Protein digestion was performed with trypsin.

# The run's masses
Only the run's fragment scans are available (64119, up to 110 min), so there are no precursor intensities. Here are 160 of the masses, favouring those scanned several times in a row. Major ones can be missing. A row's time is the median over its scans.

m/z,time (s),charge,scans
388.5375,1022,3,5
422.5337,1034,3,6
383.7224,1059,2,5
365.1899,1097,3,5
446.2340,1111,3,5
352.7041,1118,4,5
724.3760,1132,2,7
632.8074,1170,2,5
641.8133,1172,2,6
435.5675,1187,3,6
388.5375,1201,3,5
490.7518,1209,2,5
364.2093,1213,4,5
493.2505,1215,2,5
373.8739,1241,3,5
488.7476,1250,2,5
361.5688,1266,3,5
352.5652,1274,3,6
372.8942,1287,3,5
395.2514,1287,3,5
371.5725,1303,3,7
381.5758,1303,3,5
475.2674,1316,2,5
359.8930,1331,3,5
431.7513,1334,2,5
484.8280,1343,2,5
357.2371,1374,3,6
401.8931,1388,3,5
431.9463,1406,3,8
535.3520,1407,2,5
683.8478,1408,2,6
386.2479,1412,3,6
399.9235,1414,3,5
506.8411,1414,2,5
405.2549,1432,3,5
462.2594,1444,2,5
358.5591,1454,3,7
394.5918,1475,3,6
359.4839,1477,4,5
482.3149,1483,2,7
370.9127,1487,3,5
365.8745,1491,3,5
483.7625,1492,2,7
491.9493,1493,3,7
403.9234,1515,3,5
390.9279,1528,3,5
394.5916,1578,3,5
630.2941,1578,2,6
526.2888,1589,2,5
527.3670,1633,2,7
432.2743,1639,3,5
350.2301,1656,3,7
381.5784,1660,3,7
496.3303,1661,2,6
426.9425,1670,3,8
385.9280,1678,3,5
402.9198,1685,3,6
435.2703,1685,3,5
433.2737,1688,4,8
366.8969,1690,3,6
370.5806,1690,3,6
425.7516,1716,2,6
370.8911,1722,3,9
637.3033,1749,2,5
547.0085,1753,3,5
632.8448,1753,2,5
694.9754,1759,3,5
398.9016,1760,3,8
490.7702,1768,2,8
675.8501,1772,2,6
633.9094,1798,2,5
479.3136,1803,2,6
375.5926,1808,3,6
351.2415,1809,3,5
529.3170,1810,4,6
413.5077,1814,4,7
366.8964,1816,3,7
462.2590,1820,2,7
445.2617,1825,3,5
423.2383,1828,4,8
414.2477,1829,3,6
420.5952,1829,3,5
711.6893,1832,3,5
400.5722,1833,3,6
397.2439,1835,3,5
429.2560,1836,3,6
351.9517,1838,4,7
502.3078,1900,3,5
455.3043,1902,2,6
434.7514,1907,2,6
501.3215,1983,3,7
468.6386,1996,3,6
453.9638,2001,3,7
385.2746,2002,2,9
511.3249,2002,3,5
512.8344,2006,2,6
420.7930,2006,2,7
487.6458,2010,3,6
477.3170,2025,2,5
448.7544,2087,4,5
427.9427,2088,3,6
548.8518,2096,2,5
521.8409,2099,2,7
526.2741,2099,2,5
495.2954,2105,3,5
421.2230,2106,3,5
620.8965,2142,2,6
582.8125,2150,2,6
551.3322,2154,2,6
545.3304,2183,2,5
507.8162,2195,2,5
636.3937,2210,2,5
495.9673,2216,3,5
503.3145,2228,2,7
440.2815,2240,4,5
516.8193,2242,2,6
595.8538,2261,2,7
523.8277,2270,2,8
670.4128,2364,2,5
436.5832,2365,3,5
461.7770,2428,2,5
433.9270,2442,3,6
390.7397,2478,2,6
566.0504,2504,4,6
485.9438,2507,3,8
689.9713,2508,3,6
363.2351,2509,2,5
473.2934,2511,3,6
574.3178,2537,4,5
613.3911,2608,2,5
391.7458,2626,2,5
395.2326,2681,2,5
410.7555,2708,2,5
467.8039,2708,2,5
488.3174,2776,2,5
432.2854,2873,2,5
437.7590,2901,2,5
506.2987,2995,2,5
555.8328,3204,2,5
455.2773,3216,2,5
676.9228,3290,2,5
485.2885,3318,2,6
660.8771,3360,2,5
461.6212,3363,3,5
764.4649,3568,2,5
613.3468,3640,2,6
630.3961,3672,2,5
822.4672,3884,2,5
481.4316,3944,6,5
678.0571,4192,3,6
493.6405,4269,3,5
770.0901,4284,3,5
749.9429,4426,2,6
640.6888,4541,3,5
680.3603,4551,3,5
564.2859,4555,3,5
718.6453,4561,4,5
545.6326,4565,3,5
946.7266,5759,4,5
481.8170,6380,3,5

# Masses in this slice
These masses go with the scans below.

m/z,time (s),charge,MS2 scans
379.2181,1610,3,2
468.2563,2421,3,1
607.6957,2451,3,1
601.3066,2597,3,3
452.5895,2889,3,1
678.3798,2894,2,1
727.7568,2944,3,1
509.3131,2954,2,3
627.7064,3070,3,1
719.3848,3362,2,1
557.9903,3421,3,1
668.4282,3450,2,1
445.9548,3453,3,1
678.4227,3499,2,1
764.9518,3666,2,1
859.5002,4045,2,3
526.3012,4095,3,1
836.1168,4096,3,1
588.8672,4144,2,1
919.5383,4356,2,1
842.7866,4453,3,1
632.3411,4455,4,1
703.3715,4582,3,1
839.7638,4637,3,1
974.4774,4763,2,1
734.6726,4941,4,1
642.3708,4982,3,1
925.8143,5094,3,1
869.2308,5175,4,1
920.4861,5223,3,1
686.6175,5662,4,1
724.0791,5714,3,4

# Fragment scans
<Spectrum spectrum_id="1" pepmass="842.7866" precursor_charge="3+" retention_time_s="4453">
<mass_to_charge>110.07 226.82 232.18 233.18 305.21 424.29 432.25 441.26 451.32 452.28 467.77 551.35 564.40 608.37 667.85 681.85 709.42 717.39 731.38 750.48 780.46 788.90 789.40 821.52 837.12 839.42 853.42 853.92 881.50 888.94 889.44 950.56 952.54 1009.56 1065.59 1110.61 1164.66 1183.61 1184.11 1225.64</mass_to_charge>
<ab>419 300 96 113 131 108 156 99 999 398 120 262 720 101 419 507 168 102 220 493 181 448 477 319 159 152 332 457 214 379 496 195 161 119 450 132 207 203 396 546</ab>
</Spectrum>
Identified fragments: [(451.32, "y1"), (564.40, "y2"), (750.48, "y3"), (821.52, "y4"), (950.56, "y5"), (1065.59, "y6"), (1164.66, "y7"), (452.28, "b1"), (551.35, "b2"), (608.37, "b3"), (709.42, "b4"), (881.50, "b6"), (952.54, "b7"), (1009.56, "b8"), (1110.61, "b9"), (1225.64, "b10"), (681.85, "b11 2+"), (731.38, "b12 2+"), (788.90, "b13 2+"), (853.42, "b14 2+"), (888.94, "b15 2+"), (424.29, "a1"), (837.12, "precursor-NH3 3+"), (110.07, "H immonium"), (305.21, "tag ion"), (789.40, "b13 2+ isotope"), (853.92, "b14 2+ isotope"), (889.44, "b15 2+ isotope")]
Best match: [+304.2071]-FVGTATAGTDHVDEAWLK[+304.2071]
Probability correct: 0.99

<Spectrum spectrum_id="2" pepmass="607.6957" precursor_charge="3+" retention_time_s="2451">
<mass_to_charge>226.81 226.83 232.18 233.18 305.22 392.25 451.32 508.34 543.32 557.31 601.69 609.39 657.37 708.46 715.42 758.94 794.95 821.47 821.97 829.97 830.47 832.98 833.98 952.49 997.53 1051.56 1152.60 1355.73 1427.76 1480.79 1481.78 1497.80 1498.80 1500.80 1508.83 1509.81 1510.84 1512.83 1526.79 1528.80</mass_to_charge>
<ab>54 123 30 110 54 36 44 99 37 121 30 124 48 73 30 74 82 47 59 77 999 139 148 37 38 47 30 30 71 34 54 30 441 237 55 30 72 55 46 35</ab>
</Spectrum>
Identified fragments: [(451.32, "y1"), (508.34, "y2"), (609.39, "y3"), (708.46, "y4"), (997.53, "y6"), (715.42, "y7 2+"), (392.25, "b1"), (557.31, "b4 2+"), (657.37, "b6 2+"), (601.69, "precursor-H2O 3+"), (305.22, "tag ion")]
Best match: [+304.2071]-SK[+304.2071]C[+57.0215]EVTGK[+304.2071]
Probability correct: 0.99

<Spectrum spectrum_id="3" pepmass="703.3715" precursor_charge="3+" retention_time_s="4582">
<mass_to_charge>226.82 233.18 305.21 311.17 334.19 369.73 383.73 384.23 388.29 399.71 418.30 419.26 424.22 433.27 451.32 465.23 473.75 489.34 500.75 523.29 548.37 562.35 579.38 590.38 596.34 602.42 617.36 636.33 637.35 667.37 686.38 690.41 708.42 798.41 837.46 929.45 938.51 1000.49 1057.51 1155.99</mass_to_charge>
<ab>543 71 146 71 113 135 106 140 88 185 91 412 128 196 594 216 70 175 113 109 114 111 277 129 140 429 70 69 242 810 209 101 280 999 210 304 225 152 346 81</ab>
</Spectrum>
Identified fragments: [(451.32, "y1"), (579.38, "y2"), (708.42, "y3"), (837.46, "y4"), (938.51, "y5"), (433.27, "b2"), (596.34, "b3"), (667.37, "b4"), (798.41, "b5"), (929.45, "b6"), (1000.49, "b7"), (1057.51, "b8"), (562.35, "y2-NH3"), (690.41, "y3-H2O"), (305.21, "tag ion")]
Best match: [+304.2071]-GAYAMMAGLTEEQK[+304.2071]
Probability correct: 0.99

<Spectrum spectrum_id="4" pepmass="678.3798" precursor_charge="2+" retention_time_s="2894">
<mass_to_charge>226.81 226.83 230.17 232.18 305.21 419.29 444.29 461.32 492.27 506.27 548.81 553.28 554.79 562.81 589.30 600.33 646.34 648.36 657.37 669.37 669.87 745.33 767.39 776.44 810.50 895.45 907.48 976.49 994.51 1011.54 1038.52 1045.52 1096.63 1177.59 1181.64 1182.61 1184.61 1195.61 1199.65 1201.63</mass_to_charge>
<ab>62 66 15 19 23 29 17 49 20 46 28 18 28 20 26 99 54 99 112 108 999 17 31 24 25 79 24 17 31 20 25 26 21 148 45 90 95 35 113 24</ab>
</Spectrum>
Identified fragments: [(767.39, "y7"), (895.45, "y8"), (461.32, "b1"), (1011.54, "b6"), (506.27, "b6 2+"), (562.81, "b7 2+"), (1181.64, "b8"), (776.44, "b4-NH3"), (907.48, "b5-NH3"), (994.51, "b6-NH3"), (669.37, "precursor-H2O 2+"), (669.87, "precursor-NH3 2+"), (305.21, "tag ion")]
Best match: [+304.2071]-RQFGMSIGR
Probability correct: 0.99

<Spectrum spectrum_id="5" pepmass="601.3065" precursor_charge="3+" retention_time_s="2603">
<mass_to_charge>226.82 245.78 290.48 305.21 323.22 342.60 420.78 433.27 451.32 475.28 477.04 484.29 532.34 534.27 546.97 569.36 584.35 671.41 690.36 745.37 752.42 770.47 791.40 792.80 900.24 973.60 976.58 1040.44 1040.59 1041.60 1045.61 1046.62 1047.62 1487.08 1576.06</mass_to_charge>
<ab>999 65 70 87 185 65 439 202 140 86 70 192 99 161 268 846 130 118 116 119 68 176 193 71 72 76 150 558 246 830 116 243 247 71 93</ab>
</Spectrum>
Identified fragments: no assignments
Best match: unknown

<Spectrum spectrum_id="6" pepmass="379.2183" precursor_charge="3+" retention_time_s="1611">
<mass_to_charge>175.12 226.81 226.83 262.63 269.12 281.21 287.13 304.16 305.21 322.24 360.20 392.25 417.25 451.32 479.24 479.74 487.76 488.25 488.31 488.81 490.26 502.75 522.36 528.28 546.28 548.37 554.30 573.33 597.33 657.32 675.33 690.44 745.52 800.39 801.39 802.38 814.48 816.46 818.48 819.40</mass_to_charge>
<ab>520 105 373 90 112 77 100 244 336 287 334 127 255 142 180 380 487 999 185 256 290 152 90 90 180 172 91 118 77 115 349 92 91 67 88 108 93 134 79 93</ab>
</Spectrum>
Identified fragments: no assignments
Best match: unidentified

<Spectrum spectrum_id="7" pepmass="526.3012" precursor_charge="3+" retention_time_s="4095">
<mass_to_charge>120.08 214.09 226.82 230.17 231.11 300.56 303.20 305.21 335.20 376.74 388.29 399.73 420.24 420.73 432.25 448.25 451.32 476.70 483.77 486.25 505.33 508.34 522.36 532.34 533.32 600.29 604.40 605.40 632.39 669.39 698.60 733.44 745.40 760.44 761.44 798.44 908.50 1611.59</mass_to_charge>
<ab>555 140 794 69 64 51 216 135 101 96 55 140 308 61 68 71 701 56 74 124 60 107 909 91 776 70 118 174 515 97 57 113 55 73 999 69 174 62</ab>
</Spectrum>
Identified fragments: [(451.32, "y1"), (522.36, "y2"), (669.39, "y3"), (335.20, "y3 2+"), (420.24, "b1"), (533.32, "b2"), (632.39, "b3"), (761.44, "b4"), (908.50, "b5"), (605.40, "y3-CH4SO"), (303.20, "y3-CH4SO 2+"), (505.33, "a2"), (604.40, "a3"), (733.44, "a4"), (120.08, "F immonium"), (305.21, "tag ion")]
Best match: [+304.2071]-DLVEFM[+15.9949]AK[+304.2071]
Probability correct: 0.99

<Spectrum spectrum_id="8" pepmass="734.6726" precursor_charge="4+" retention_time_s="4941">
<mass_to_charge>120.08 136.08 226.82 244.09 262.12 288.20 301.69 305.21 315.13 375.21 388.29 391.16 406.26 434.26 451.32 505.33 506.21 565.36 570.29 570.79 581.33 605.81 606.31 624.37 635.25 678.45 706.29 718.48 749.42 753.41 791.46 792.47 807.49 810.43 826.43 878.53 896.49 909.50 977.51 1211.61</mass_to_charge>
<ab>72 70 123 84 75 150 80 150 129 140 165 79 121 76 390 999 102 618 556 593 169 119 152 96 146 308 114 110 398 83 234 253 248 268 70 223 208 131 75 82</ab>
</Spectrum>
Identified fragments: [(451.32, "y1"), (718.48, "y4"), (624.37, "b3"), (753.41, "b4"), (810.43, "b5"), (909.50, "b6"), (120.08, "F immonium"), (136.08, "Y immonium"), (305.21, "tag ion")]
Best match: [+304.2071]-FTAEGVQEIDYK[+304.2071]DIAT[-18.0106]LK[+304.2071]
Probability correct: 0.25
Other candidates: [+304.2071]-FTAEGVQEID[-18.0106]YK[+304.2071]DIATLK[+304.2071] [0.05]; [+304.2071]-FTAEGVQEIDYK[+304.2071]D[-18.0106]IATLK[+304.2071] [0.05]
These differ only in where the modification sits.

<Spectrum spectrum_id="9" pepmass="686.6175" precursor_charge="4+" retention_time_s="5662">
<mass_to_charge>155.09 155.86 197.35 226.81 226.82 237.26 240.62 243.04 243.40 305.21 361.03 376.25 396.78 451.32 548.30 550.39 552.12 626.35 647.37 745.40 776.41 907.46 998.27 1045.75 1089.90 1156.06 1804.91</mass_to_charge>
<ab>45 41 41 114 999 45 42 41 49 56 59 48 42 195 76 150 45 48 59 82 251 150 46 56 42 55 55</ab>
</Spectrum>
Identified fragments: [(451.32, "y1"), (550.39, "y2"), (376.25, "b1"), (548.30, "b3"), (647.37, "b4"), (776.41, "b5"), (907.46, "b6"), (305.21, "tag ion")]
Best match: [+304.2071]-AGDVEMLQDMILSATNEAVK[+304.2071]
Probability correct: 0.90

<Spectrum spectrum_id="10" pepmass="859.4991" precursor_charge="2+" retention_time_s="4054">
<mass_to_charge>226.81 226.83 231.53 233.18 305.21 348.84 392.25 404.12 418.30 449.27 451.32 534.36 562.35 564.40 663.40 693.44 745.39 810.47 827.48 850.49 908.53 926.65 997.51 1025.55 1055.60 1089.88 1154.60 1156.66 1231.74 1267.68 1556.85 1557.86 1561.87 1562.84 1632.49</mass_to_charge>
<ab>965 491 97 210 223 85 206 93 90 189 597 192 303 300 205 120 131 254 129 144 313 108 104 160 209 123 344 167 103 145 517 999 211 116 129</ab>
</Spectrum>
Identified fragments: [(451.32, "y1"), (564.40, "y2"), (693.44, "y3"), (908.53, "y5"), (1055.60, "y6"), (1156.66, "y7"), (392.25, "b1"), (449.27, "b2"), (562.35, "b3"), (663.40, "b4"), (810.47, "b5"), (1025.55, "b7"), (1154.60, "b8"), (1267.68, "b9"), (534.36, "a3"), (850.49, "precursor-H2O 2+"), (305.21, "tag ion")]
Best match: [+304.2071]-SGITFSQELK[+304.2071]
Probability correct: 0.99

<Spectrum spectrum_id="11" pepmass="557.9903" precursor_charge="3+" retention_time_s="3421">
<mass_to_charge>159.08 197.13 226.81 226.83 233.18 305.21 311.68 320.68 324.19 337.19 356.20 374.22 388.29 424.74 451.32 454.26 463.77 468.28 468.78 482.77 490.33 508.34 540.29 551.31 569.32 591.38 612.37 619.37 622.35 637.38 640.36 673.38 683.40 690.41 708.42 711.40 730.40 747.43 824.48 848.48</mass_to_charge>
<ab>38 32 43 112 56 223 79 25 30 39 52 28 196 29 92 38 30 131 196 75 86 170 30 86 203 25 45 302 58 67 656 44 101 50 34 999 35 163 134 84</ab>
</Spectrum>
Identified fragments: [(451.32, "y1"), (508.34, "y2"), (637.38, "y3"), (708.42, "y4"), (468.28, "y6 2+"), (490.33, "y2-H2O"), (619.37, "y3-H2O"), (690.41, "y4-H2O"), (305.21, "tag ion")]
Best match: [+304.2071]-FDLGLNAEGK[+304.2071]
Probability correct: 0.99

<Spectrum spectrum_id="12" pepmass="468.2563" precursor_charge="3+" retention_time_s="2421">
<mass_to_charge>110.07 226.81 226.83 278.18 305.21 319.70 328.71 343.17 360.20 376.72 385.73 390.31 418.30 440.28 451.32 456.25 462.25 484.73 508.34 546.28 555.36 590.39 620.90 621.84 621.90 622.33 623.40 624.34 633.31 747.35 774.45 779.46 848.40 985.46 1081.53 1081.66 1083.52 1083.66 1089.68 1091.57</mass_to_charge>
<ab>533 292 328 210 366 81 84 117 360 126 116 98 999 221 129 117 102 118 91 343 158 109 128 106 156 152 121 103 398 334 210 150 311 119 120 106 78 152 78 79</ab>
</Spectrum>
Identified fragments: [(360.20, "y4"), (546.28, "y5"), (633.31, "y6"), (747.35, "y7"), (848.40, "y8"), (985.46, "y9"), (418.30, "b1"), (555.36, "b2"), (278.18, "b2 2+"), (328.71, "b3 2+"), (385.73, "b4 2+"), (343.17, "y4-NH3"), (319.70, "b3-H2O 2+"), (376.72, "b4-H2O 2+"), (390.31, "a1"), (462.25, "precursor-H2O 3+"), (110.07, "H immonium"), (305.21, "tag ion")]
Best match: [+304.2071]-IHTNSWGGAR
Probability correct: 0.65
Other candidates: [+304.2071]-LHTNSWGGAR [0.35]
Mass alone cannot separate the I and L versions.

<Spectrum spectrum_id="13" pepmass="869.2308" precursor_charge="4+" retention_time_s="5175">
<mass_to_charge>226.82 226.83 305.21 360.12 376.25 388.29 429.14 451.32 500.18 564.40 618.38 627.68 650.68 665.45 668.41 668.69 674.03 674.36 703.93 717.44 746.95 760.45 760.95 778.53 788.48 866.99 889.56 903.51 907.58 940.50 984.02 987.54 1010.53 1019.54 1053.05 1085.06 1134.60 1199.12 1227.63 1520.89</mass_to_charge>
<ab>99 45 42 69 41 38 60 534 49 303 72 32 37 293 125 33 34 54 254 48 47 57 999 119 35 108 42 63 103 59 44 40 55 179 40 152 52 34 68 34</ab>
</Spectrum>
Identified fragments: [(451.32, "y1"), (564.40, "y2"), (665.45, "y3"), (778.53, "y4"), (907.58, "y5"), (376.25, "b1"), (618.38, "b3"), (717.44, "b4"), (788.48, "b5"), (903.51, "b6"), (668.41, "b7 2+"), (703.93, "b8 2+"), (1520.89, "b9"), (760.95, "b9 2+"), (866.99, "b11 2+"), (940.50, "b12 2+"), (984.02, "b13 2+"), (1019.54, "b14 2+"), (1085.06, "b15 2+"), (1134.60, "b16 2+"), (1199.12, "b17 2+"), (1227.63, "b18 2+"), (889.56, "y5-H2O"), (1010.53, "b14-H2O 2+"), (360.12, "internal PDM[+15.9949]"), (305.21, "tag ion")]
Best match: [+304.2071]-ALEVADK[+304.2071]ANPDM[+15.9949]SAMVEGIELTLK[+304.2071]
Probability correct: 0.95

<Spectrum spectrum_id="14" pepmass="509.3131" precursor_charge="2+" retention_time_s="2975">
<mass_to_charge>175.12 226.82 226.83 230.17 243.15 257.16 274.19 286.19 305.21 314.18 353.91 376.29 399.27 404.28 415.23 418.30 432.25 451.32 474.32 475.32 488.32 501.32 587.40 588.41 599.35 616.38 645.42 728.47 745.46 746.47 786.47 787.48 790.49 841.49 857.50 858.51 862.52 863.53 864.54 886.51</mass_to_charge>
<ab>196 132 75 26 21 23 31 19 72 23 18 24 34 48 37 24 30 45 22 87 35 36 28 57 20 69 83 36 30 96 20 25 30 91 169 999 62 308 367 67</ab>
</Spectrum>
Identified fragments: no assignments
Best match: not identified

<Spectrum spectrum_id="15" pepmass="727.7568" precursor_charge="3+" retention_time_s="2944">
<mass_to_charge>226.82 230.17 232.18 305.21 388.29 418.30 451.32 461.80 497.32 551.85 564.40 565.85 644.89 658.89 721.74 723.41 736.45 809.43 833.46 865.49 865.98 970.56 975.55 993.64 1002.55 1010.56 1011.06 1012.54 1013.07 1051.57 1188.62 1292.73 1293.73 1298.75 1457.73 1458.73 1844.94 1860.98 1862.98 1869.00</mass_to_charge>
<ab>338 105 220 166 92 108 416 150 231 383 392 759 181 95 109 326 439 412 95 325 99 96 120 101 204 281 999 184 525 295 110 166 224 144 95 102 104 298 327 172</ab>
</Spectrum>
Identified fragments: [(451.32, "y1"), (564.40, "y2"), (736.45, "y4"), (865.49, "y5"), (1051.57, "y6"), (1188.62, "y7"), (461.80, "b3 2+"), (993.64, "b4"), (497.32, "b4 2+"), (565.85, "b5 2+"), (658.89, "b6 2+"), (723.41, "b7 2+"), (809.43, "b9 2+"), (865.98, "b10 2+"), (1298.75, "b6-H2O"), (305.21, "tag ion")]
Best match: [+304.2071]-K[+304.2071]GQAHWEGDIK[+304.2071]
Probability correct: 0.99

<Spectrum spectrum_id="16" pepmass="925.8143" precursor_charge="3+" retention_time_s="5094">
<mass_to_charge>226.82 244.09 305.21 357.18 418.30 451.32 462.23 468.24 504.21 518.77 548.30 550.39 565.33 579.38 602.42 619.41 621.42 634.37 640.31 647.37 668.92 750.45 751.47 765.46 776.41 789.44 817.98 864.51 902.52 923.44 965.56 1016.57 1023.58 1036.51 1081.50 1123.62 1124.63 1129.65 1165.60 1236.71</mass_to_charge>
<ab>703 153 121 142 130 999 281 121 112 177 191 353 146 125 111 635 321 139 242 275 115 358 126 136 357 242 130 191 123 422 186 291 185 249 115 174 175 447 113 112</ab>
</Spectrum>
Against scan 9, the neutral mass is about 31.98 Da heavier. Shared peaks include that scan's b3, b4, b5, y1 and y2.
Identified fragments: [(451.32, "y1"), (550.39, "y2"), (621.42, "y3"), (864.51, "y5"), (965.56, "y6"), (1123.62, "y8"), (1236.71, "y9"), (548.30, "b3"), (647.37, "b4"), (776.41, "b5"), (923.44, "b6"), (357.18, "internal LQD"), (504.21, "internal M[+15.9949]LQD"), (305.21, "tag ion"), (1124.63, "y8 isotope")]
Best match: [+304.2071]-AGDVEM[+15.9949]LQDM[+15.9949]ILSATNEAVK[+304.2071]
Probability correct: 0.99

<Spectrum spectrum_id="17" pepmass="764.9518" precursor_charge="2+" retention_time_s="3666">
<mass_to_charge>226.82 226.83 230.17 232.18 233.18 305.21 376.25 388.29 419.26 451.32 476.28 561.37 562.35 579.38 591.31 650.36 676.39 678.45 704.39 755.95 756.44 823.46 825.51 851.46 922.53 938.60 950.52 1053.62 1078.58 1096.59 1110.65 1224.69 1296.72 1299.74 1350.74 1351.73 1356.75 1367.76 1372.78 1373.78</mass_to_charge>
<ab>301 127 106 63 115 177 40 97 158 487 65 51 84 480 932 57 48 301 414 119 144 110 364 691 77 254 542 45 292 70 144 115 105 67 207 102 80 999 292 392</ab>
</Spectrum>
Identified fragments: [(451.32, "y1"), (579.38, "y2"), (678.45, "y3"), (825.51, "y4"), (938.60, "y5"), (1053.62, "y6"), (1110.65, "y7"), (419.26, "b1"), (476.28, "b2"), (591.31, "b3"), (704.39, "b4"), (851.46, "b5"), (950.52, "b6"), (1078.58, "b7"), (561.37, "y2-H2O"), (562.35, "y2-NH3"), (676.39, "a4"), (823.46, "a5"), (922.53, "a6"), (755.95, "precursor-H2O 2+"), (756.44, "precursor-NH3 2+"), (305.21, "tag ion")]
Best match: [+304.2071]-NGDIFVQK[+304.2071]
Probability correct: 0.99

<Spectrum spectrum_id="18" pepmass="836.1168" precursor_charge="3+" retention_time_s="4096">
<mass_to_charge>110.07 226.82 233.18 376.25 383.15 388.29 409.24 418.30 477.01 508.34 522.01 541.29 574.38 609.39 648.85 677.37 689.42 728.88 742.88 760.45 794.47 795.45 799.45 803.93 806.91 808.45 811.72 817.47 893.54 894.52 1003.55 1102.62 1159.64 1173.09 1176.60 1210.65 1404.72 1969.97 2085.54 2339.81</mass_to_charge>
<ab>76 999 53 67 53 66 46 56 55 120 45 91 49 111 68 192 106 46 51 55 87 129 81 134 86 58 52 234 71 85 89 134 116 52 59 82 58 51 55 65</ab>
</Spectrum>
Identified fragments: [(508.34, "y2"), (609.39, "y3"), (795.45, "y5"), (894.52, "y6"), (1210.65, "y9"), (1404.72, "y11"), (376.25, "b1"), (574.38, "b3"), (689.42, "b4"), (760.45, "b5"), (817.47, "b6"), (1003.55, "b7"), (1102.62, "b8"), (1159.64, "b9"), (648.85, "b10 2+"), (677.37, "b11 2+"), (742.88, "b12 2+"), (806.91, "b13 2+"), (383.15, "internal GHGM"), (110.07, "H immonium")]
Best match: [+304.2071]-AVVDAGWVGHGMQVGQ[+0.9840]TGK[+304.2071]
Probability correct: 0.95

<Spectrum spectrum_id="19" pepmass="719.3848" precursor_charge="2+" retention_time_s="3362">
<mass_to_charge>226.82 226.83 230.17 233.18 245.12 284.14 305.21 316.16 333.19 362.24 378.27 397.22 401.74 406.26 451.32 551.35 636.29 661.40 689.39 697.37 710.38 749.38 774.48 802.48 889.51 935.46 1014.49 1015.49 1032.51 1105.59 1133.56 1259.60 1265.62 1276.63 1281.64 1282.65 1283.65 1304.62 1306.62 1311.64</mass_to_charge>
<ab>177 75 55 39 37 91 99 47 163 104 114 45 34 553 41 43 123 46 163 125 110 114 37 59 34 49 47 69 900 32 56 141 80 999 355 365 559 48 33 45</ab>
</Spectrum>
Identified fragments: [(333.19, "y3"), (636.29, "y6"), (749.38, "y7"), (935.46, "y8"), (1032.51, "y9"), (406.26, "b1"), (689.39, "b3"), (802.48, "b4"), (889.51, "b5"), (1105.59, "b7"), (245.12, "y2-NH3"), (316.16, "y3-NH3"), (1014.49, "y9-H2O"), (1015.49, "y9-NH3"), (378.27, "a1"), (661.40, "a3"), (774.48, "a4"), (710.38, "precursor-H2O 2+"), (284.14, "internal PW"), (397.22, "internal PWI"), (305.21, "tag ion")]
Best match: [+304.2071]-TPWISSEASR
Probability correct: 0.99

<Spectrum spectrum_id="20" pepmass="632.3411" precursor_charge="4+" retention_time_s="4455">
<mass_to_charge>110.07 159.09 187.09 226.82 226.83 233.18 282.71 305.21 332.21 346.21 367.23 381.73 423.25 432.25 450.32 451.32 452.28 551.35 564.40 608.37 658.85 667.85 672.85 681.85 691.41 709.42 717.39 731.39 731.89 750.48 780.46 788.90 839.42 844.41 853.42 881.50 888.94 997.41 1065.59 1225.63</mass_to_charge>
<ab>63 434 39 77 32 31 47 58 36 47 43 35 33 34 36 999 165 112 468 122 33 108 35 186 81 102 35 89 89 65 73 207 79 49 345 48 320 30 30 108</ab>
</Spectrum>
Same neutral mass as scan 1, in a different charge state and at about the same time. Recurring here: that scan's b12 2+, b13 2+, b14 2+, b15 2+, y1, y2, y3 and y6.
Identified fragments: [(451.32, "y1"), (564.40, "y2"), (282.71, "y2 2+"), (750.48, "y3"), (1065.59, "y6"), (452.28, "b1"), (551.35, "b2"), (608.37, "b3"), (709.42, "b4"), (881.50, "b6"), (1225.63, "b10"), (681.85, "b11 2+"), (731.39, "b12 2+"), (788.90, "b13 2+"), (853.42, "b14 2+"), (888.94, "b15 2+"), (367.23, "y3-NH3 2+"), (691.41, "b4-H2O"), (672.85, "b11-H2O 2+"), (844.41, "b14-H2O 2+"), (110.07, "H immonium"), (159.09, "W immonium"), (305.21, "tag ion"), (731.89, "b12 2+ isotope")]
Best match: [+304.2071]-FVGTATAGTDHVDEAWLK[+304.2071]
Probability correct: 0.99

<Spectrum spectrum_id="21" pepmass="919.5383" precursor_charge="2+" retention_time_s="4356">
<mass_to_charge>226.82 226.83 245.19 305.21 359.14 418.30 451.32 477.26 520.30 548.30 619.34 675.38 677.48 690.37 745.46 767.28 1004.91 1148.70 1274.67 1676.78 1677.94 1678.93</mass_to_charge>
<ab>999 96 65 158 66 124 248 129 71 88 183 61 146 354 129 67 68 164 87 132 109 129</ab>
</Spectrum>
Identified fragments: [(451.32, "y1"), (677.48, "y3"), (1148.70, "y7"), (477.26, "b2"), (548.30, "b3"), (619.34, "b4"), (690.37, "b5"), (1274.67, "b10"), (359.14, "internal PTC[+57.0215]"), (305.21, "tag ion")]
Best match: [+304.2071]-GDAAAPTC[+57.0215]ILLK[+304.2071]
Probability correct: 0.99

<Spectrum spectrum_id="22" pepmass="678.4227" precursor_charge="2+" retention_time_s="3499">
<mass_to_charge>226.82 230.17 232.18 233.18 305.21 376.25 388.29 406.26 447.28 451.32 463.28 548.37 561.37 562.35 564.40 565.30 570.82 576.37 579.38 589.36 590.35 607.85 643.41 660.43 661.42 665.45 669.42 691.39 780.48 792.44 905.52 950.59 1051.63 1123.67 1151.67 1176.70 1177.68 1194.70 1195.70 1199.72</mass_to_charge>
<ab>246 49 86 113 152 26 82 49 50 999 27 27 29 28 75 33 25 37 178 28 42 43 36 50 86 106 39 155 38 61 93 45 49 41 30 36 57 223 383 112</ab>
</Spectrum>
Identified fragments: [(451.32, "y1"), (564.40, "y2"), (665.45, "y3"), (780.48, "y4"), (447.28, "y5 2+"), (950.59, "y6"), (406.26, "b1"), (463.28, "b2"), (576.37, "b3"), (691.39, "b4"), (792.44, "b5"), (905.52, "b6"), (548.37, "a3"), (669.42, "precursor-H2O 2+"), (305.21, "tag ion")]
Best match: [+304.2071]-TGLDTLK[+304.2071]
Probability correct: 0.99

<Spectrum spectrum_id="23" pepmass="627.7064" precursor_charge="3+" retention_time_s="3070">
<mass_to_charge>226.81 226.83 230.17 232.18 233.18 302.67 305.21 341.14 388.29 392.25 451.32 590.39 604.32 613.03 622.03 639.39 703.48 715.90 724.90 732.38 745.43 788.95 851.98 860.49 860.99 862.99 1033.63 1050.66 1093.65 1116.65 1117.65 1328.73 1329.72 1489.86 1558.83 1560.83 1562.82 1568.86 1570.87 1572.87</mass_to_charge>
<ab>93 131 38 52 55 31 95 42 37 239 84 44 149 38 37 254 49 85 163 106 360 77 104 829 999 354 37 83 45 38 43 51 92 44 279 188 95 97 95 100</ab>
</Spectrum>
Identified fragments: [(451.32, "y1"), (1050.66, "y6"), (639.39, "y8 2+"), (1489.86, "y10"), (745.43, "y10 2+"), (392.25, "b1"), (604.32, "b3"), (732.38, "b4"), (715.90, "b10 2+"), (590.39, "y2-NH3"), (703.48, "y3-NH3"), (1033.63, "y6-NH3"), (622.03, "precursor-NH3 3+"), (341.14, "internal PDQ"), (305.21, "tag ion")]
Best match: [+304.2071]-SPDQVTQTLRK[+304.2071]
Probability correct: 0.99

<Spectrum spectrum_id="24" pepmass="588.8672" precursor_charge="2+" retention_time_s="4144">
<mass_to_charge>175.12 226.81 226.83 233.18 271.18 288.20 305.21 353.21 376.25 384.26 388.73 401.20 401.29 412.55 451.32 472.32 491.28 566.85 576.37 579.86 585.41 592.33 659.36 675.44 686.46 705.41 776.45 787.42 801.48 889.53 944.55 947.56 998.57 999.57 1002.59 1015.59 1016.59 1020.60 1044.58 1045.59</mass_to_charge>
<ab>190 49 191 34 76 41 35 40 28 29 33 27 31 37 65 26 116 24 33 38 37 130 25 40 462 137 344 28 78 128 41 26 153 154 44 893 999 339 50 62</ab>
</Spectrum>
Identified fragments: [(175.12, "y1"), (288.20, "y2"), (401.29, "y3"), (472.32, "y4"), (585.41, "y5"), (686.46, "y6"), (801.48, "y7"), (376.25, "b1"), (491.28, "b2"), (592.33, "b3"), (705.41, "b4"), (776.45, "b5"), (889.53, "b6"), (271.18, "y2-NH3"), (384.26, "y3-NH3"), (579.86, "precursor-H2O 2+"), (401.20, "internal DTLA"), (305.21, "tag ion")]
Best match: [+304.2071]-ADTLAILR
Probability correct: 0.99

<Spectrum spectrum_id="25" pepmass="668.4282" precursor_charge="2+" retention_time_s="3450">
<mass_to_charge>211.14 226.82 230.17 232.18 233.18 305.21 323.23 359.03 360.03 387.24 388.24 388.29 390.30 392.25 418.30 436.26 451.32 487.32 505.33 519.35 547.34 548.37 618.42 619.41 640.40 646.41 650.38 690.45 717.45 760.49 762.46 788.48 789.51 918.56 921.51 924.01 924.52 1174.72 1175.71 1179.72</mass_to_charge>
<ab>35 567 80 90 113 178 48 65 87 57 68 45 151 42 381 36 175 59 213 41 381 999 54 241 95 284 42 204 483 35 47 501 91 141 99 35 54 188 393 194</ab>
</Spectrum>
Identified fragments: [(451.32, "y1"), (548.37, "y2"), (619.41, "y3"), (690.45, "y4"), (789.51, "y5"), (918.56, "y6"), (418.30, "b1"), (547.34, "b2"), (646.41, "b3"), (717.45, "b4"), (788.48, "b5"), (390.30, "a1"), (519.35, "a2"), (618.42, "a3"), (760.49, "a5"), (305.21, "tag ion")]
Best match: [+304.2071]-IEVAAPK[+304.2071]
Probability correct: 0.99

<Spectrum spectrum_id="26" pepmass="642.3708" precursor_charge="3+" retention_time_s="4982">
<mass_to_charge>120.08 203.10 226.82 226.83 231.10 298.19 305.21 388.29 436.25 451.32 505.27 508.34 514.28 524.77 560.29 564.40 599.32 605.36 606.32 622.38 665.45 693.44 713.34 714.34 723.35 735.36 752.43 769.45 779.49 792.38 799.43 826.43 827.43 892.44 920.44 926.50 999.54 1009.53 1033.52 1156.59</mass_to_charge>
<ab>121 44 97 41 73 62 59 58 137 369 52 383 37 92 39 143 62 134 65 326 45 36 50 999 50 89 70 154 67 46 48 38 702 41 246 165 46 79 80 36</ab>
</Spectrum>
Identified fragments: [(451.32, "y1"), (564.40, "y2"), (665.45, "y3"), (779.49, "y4"), (606.32, "b2"), (735.36, "b3"), (792.38, "b4"), (920.44, "b5"), (1033.52, "b6"), (892.44, "a5"), (305.21, "tag ion")]
Best match: [+304.2071]-WDEGQLLNTLK[+304.2071]
Probability correct: 0.99
Another precursor seems to contribute: [+304.2071]-MYDIVTEFNGK[+304.2071] [z=3] - y2 508.34, b2 599.32, y3 622.38, b3 714.34, y4 769.45, b4 827.43, b5 926.50, y6 999.54, b7 1156.59

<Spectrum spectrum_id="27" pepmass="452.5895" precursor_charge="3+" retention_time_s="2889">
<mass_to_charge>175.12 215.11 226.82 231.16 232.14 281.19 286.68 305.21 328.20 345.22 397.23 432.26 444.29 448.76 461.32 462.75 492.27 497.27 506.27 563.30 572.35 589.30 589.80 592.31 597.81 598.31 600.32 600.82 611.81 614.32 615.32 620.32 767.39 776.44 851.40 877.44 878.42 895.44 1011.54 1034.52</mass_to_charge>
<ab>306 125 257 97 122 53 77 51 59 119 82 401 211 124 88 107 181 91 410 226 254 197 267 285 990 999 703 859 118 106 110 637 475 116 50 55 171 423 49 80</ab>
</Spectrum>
The same neutral mass as scan 4, at another charge and at about the same time. Shared peaks include that scan's b1, b6, b6 2+, y7 and y8.
Identified fragments: [(175.12, "y1"), (232.14, "y2"), (345.22, "y3"), (432.26, "y4"), (563.30, "y5"), (620.32, "y6"), (767.39, "y7"), (895.44, "y8"), (461.32, "b1"), (231.16, "b1 2+"), (397.23, "b4 2+"), (462.75, "b5 2+"), (1011.54, "b6"), (506.27, "b6 2+"), (215.11, "y2-NH3"), (328.20, "y3-NH3"), (877.44, "y8-H2O"), (878.42, "y8-NH3"), (572.35, "b2-NH3"), (286.68, "b2-NH3 2+"), (776.44, "b4-NH3"), (497.27, "b6-H2O 2+"), (305.21, "tag ion")]
Best match: [+304.2071]-RQFGMSIGR
Probability correct: 0.99

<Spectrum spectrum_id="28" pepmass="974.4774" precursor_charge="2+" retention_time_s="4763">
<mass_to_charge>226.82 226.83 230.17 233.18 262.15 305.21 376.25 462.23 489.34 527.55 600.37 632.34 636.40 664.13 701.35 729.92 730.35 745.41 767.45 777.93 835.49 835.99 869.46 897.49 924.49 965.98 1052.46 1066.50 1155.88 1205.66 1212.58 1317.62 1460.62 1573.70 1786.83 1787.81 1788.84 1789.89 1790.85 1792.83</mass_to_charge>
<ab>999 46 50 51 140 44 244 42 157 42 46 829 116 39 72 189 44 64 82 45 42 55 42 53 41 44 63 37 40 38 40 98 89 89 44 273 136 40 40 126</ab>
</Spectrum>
Identified fragments: [(262.15, "y2"), (462.23, "y4"), (632.34, "y6"), (1052.46, "y10"), (376.25, "b1"), (489.34, "b2"), (636.40, "b3"), (767.45, "b4"), (305.21, "tag ion")]
Best match: [+304.2071]-ALFMEMSSN[+0.9840]GIAESR
Probability correct: 0.90

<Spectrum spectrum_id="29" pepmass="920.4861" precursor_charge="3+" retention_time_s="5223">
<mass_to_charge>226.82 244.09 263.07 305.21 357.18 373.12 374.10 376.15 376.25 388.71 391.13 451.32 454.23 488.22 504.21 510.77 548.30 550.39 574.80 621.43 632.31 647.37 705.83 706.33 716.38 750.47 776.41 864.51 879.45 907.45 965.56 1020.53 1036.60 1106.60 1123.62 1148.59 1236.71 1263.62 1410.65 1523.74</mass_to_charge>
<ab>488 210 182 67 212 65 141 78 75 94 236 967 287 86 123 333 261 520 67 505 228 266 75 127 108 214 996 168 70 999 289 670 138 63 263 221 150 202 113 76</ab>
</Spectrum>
Relative to scan 16, this peptide measures about 15.98 Da lighter. The peaks in common include that scan's b5, y1, y2, y3, y5, y6, y8 and y9. Shifted by that mass: that scan's b6 to 907.45.
Identified fragments: [(451.32, "y1"), (550.39, "y2"), (621.43, "y3"), (750.47, "y4"), (864.51, "y5"), (965.56, "y6"), (1036.60, "y7"), (1123.62, "y8"), (1236.71, "y9"), (376.25, "b1"), (548.30, "b3"), (647.37, "b4"), (776.41, "b5"), (907.45, "b6"), (1020.53, "b7"), (1148.59, "b8"), (1263.62, "b9"), (1410.65, "b10"), (1523.74, "b11"), (1106.60, "y8-NH3"), (879.45, "a6"), (244.09, "internal QD"), (263.07, "internal DM[+15.9949]"), (357.18, "internal LQD"), (376.15, "internal DM[+15.9949]I"), (391.13, "internal QDM[+15.9949]"), (488.22, "internal MLQD"), (504.21, "internal LQDM[+15.9949]"), (305.21, "tag ion")]
Best match: [+304.2071]-AGDVEMLQDM[+15.9949]ILSATNEAVK[+304.2071]
Probability correct: 0.99

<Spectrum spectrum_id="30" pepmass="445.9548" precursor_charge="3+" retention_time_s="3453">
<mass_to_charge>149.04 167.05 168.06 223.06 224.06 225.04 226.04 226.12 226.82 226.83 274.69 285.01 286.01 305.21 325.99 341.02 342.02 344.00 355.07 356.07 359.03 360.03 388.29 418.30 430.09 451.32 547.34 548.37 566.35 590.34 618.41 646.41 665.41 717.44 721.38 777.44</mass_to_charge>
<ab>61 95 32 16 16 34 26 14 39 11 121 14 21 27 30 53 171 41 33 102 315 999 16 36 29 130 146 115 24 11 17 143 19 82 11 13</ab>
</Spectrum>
The same neutral mass as scan 25, at another charge and at about the same time. Shared peaks include scan 25's b1, b2, b3, b4, y1 and y2.
Identified fragments: [(451.32, "y1"), (548.37, "y2"), (274.69, "y2 2+"), (418.30, "b1"), (547.34, "b2"), (646.41, "b3"), (717.44, "b4"), (618.41, "a3"), (305.21, "tag ion")]
Best match: [+304.2071]-IEVAAPK[+304.2071]
Probability correct: 0.99

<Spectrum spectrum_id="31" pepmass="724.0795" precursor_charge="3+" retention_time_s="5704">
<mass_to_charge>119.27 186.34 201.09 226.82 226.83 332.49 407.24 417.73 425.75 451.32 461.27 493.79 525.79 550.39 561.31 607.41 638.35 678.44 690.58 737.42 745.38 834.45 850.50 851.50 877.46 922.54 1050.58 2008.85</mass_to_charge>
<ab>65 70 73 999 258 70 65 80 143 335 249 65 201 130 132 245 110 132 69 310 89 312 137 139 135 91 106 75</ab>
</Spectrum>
Identified fragments: [(451.32, "y1"), (550.39, "y2"), (607.41, "y3"), (678.44, "y4"), (638.35, "b3"), (737.42, "b4"), (850.50, "b5"), (1050.58, "b7"), (851.50, "b5 isotope")]
Best match: [+304.2071]-FGEVIAEAIEEAGVK[+304.2071]
Probability correct: 0.99

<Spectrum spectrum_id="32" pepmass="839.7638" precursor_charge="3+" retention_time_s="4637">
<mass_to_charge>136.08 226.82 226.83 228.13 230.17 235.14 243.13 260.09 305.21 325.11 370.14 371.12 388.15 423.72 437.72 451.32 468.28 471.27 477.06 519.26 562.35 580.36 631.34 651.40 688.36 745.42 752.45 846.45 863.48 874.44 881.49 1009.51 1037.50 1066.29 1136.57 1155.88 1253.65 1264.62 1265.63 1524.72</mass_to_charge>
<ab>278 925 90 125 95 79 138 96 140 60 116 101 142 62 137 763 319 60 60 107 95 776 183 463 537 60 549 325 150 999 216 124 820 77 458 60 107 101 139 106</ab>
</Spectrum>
Identified fragments: [(451.32, "y1"), (580.36, "y2"), (651.40, "y3"), (752.45, "y4"), (881.49, "y5"), (1253.65, "y9"), (468.28, "b1"), (631.34, "b2"), (688.36, "b3"), (874.44, "b4"), (1037.50, "b5"), (1136.57, "b6"), (1264.62, "b7"), (562.35, "y2-H2O"), (863.48, "y5-H2O"), (846.45, "a4"), (1009.51, "a5"), (228.13, "internal VQ"), (243.13, "internal LE"), (260.09, "internal SGD"), (388.15, "internal QSGD"), (136.08, "Y immonium"), (305.21, "tag ion"), (1265.63, "b7 isotope")]
Best match: [+304.2071]-YYGWYVQSGDLETAEK[+304.2071]
Probability correct: 0.99

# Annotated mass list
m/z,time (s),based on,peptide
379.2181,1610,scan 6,unknown
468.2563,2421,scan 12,[+304.2071]-IHTNSWGGAR (I or L uncertain)
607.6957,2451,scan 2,[+304.2071]-SK[+304.2071]C[+57.0215]EVTGK[+304.2071]
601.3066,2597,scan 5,unknown
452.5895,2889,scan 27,[+304.2071]-RQFGMSIGR
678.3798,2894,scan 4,[+304.2071]-RQFGMSIGR
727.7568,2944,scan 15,[+304.2071]-K[+304.2071]GQAHWEGDIK[+304.2071]
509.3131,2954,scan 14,unknown
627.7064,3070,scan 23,[+304.2071]-SPDQVTQTLRK[+304.2071]
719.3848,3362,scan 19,[+304.2071]-TPWISSEASR
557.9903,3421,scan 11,[+304.2071]-FDLGLNAEGK[+304.2071]
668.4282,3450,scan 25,[+304.2071]-IEVAAPK[+304.2071]
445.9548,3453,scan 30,[+304.2071]-IEVAAPK[+304.2071]
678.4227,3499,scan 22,[+304.2071]-TGLDTLK[+304.2071]
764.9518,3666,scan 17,[+304.2071]-NGDIFVQK[+304.2071]
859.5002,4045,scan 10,[+304.2071]-SGITFSQELK[+304.2071]
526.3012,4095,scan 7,[+304.2071]-DLVEFM[+15.9949]AK[+304.2071]
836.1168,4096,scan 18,[+304.2071]-AVVDAGWVGHGMQVGQ[+0.9840]TGK[+304.2071]
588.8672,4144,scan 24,[+304.2071]-ADTLAILR
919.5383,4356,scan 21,[+304.2071]-GDAAAPTC[+57.0215]ILLK[+304.2071]
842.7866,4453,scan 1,[+304.2071]-FVGTATAGTDHVDEAWLK[+304.2071]
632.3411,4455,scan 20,[+304.2071]-FVGTATAGTDHVDEAWLK[+304.2071]
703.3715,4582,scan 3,[+304.2071]-GAYAMMAGLTEEQK[+304.2071]
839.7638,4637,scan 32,[+304.2071]-YYGWYVQSGDLETAEK[+304.2071]
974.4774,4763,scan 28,[+304.2071]-ALFMEMSSN[+0.9840]GIAESR
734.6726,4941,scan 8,[+304.2071]-FTAEGVQEIDYK[+304.2071]DIAT[-18.0106]LK[+304.2071] (only a guess)
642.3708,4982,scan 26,[+304.2071]-WDEGQLLNTLK[+304.2071]
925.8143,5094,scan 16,[+304.2071]-AGDVEM[+15.9949]LQDM[+15.9949]ILSATNEAVK[+304.2071]
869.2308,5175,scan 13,[+304.2071]-ALEVADK[+304.2071]ANPDM[+15.9949]SAMVEGIELTLK[+304.2071]
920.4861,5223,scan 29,[+304.2071]-AGDVEMLQDM[+15.9949]ILSATNEAVK[+304.2071]
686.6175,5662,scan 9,[+304.2071]-AGDVEMLQDMILSATNEAVK[+304.2071]
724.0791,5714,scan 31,[+304.2071]-FGEVIAEAIEEAGVK[+304.2071]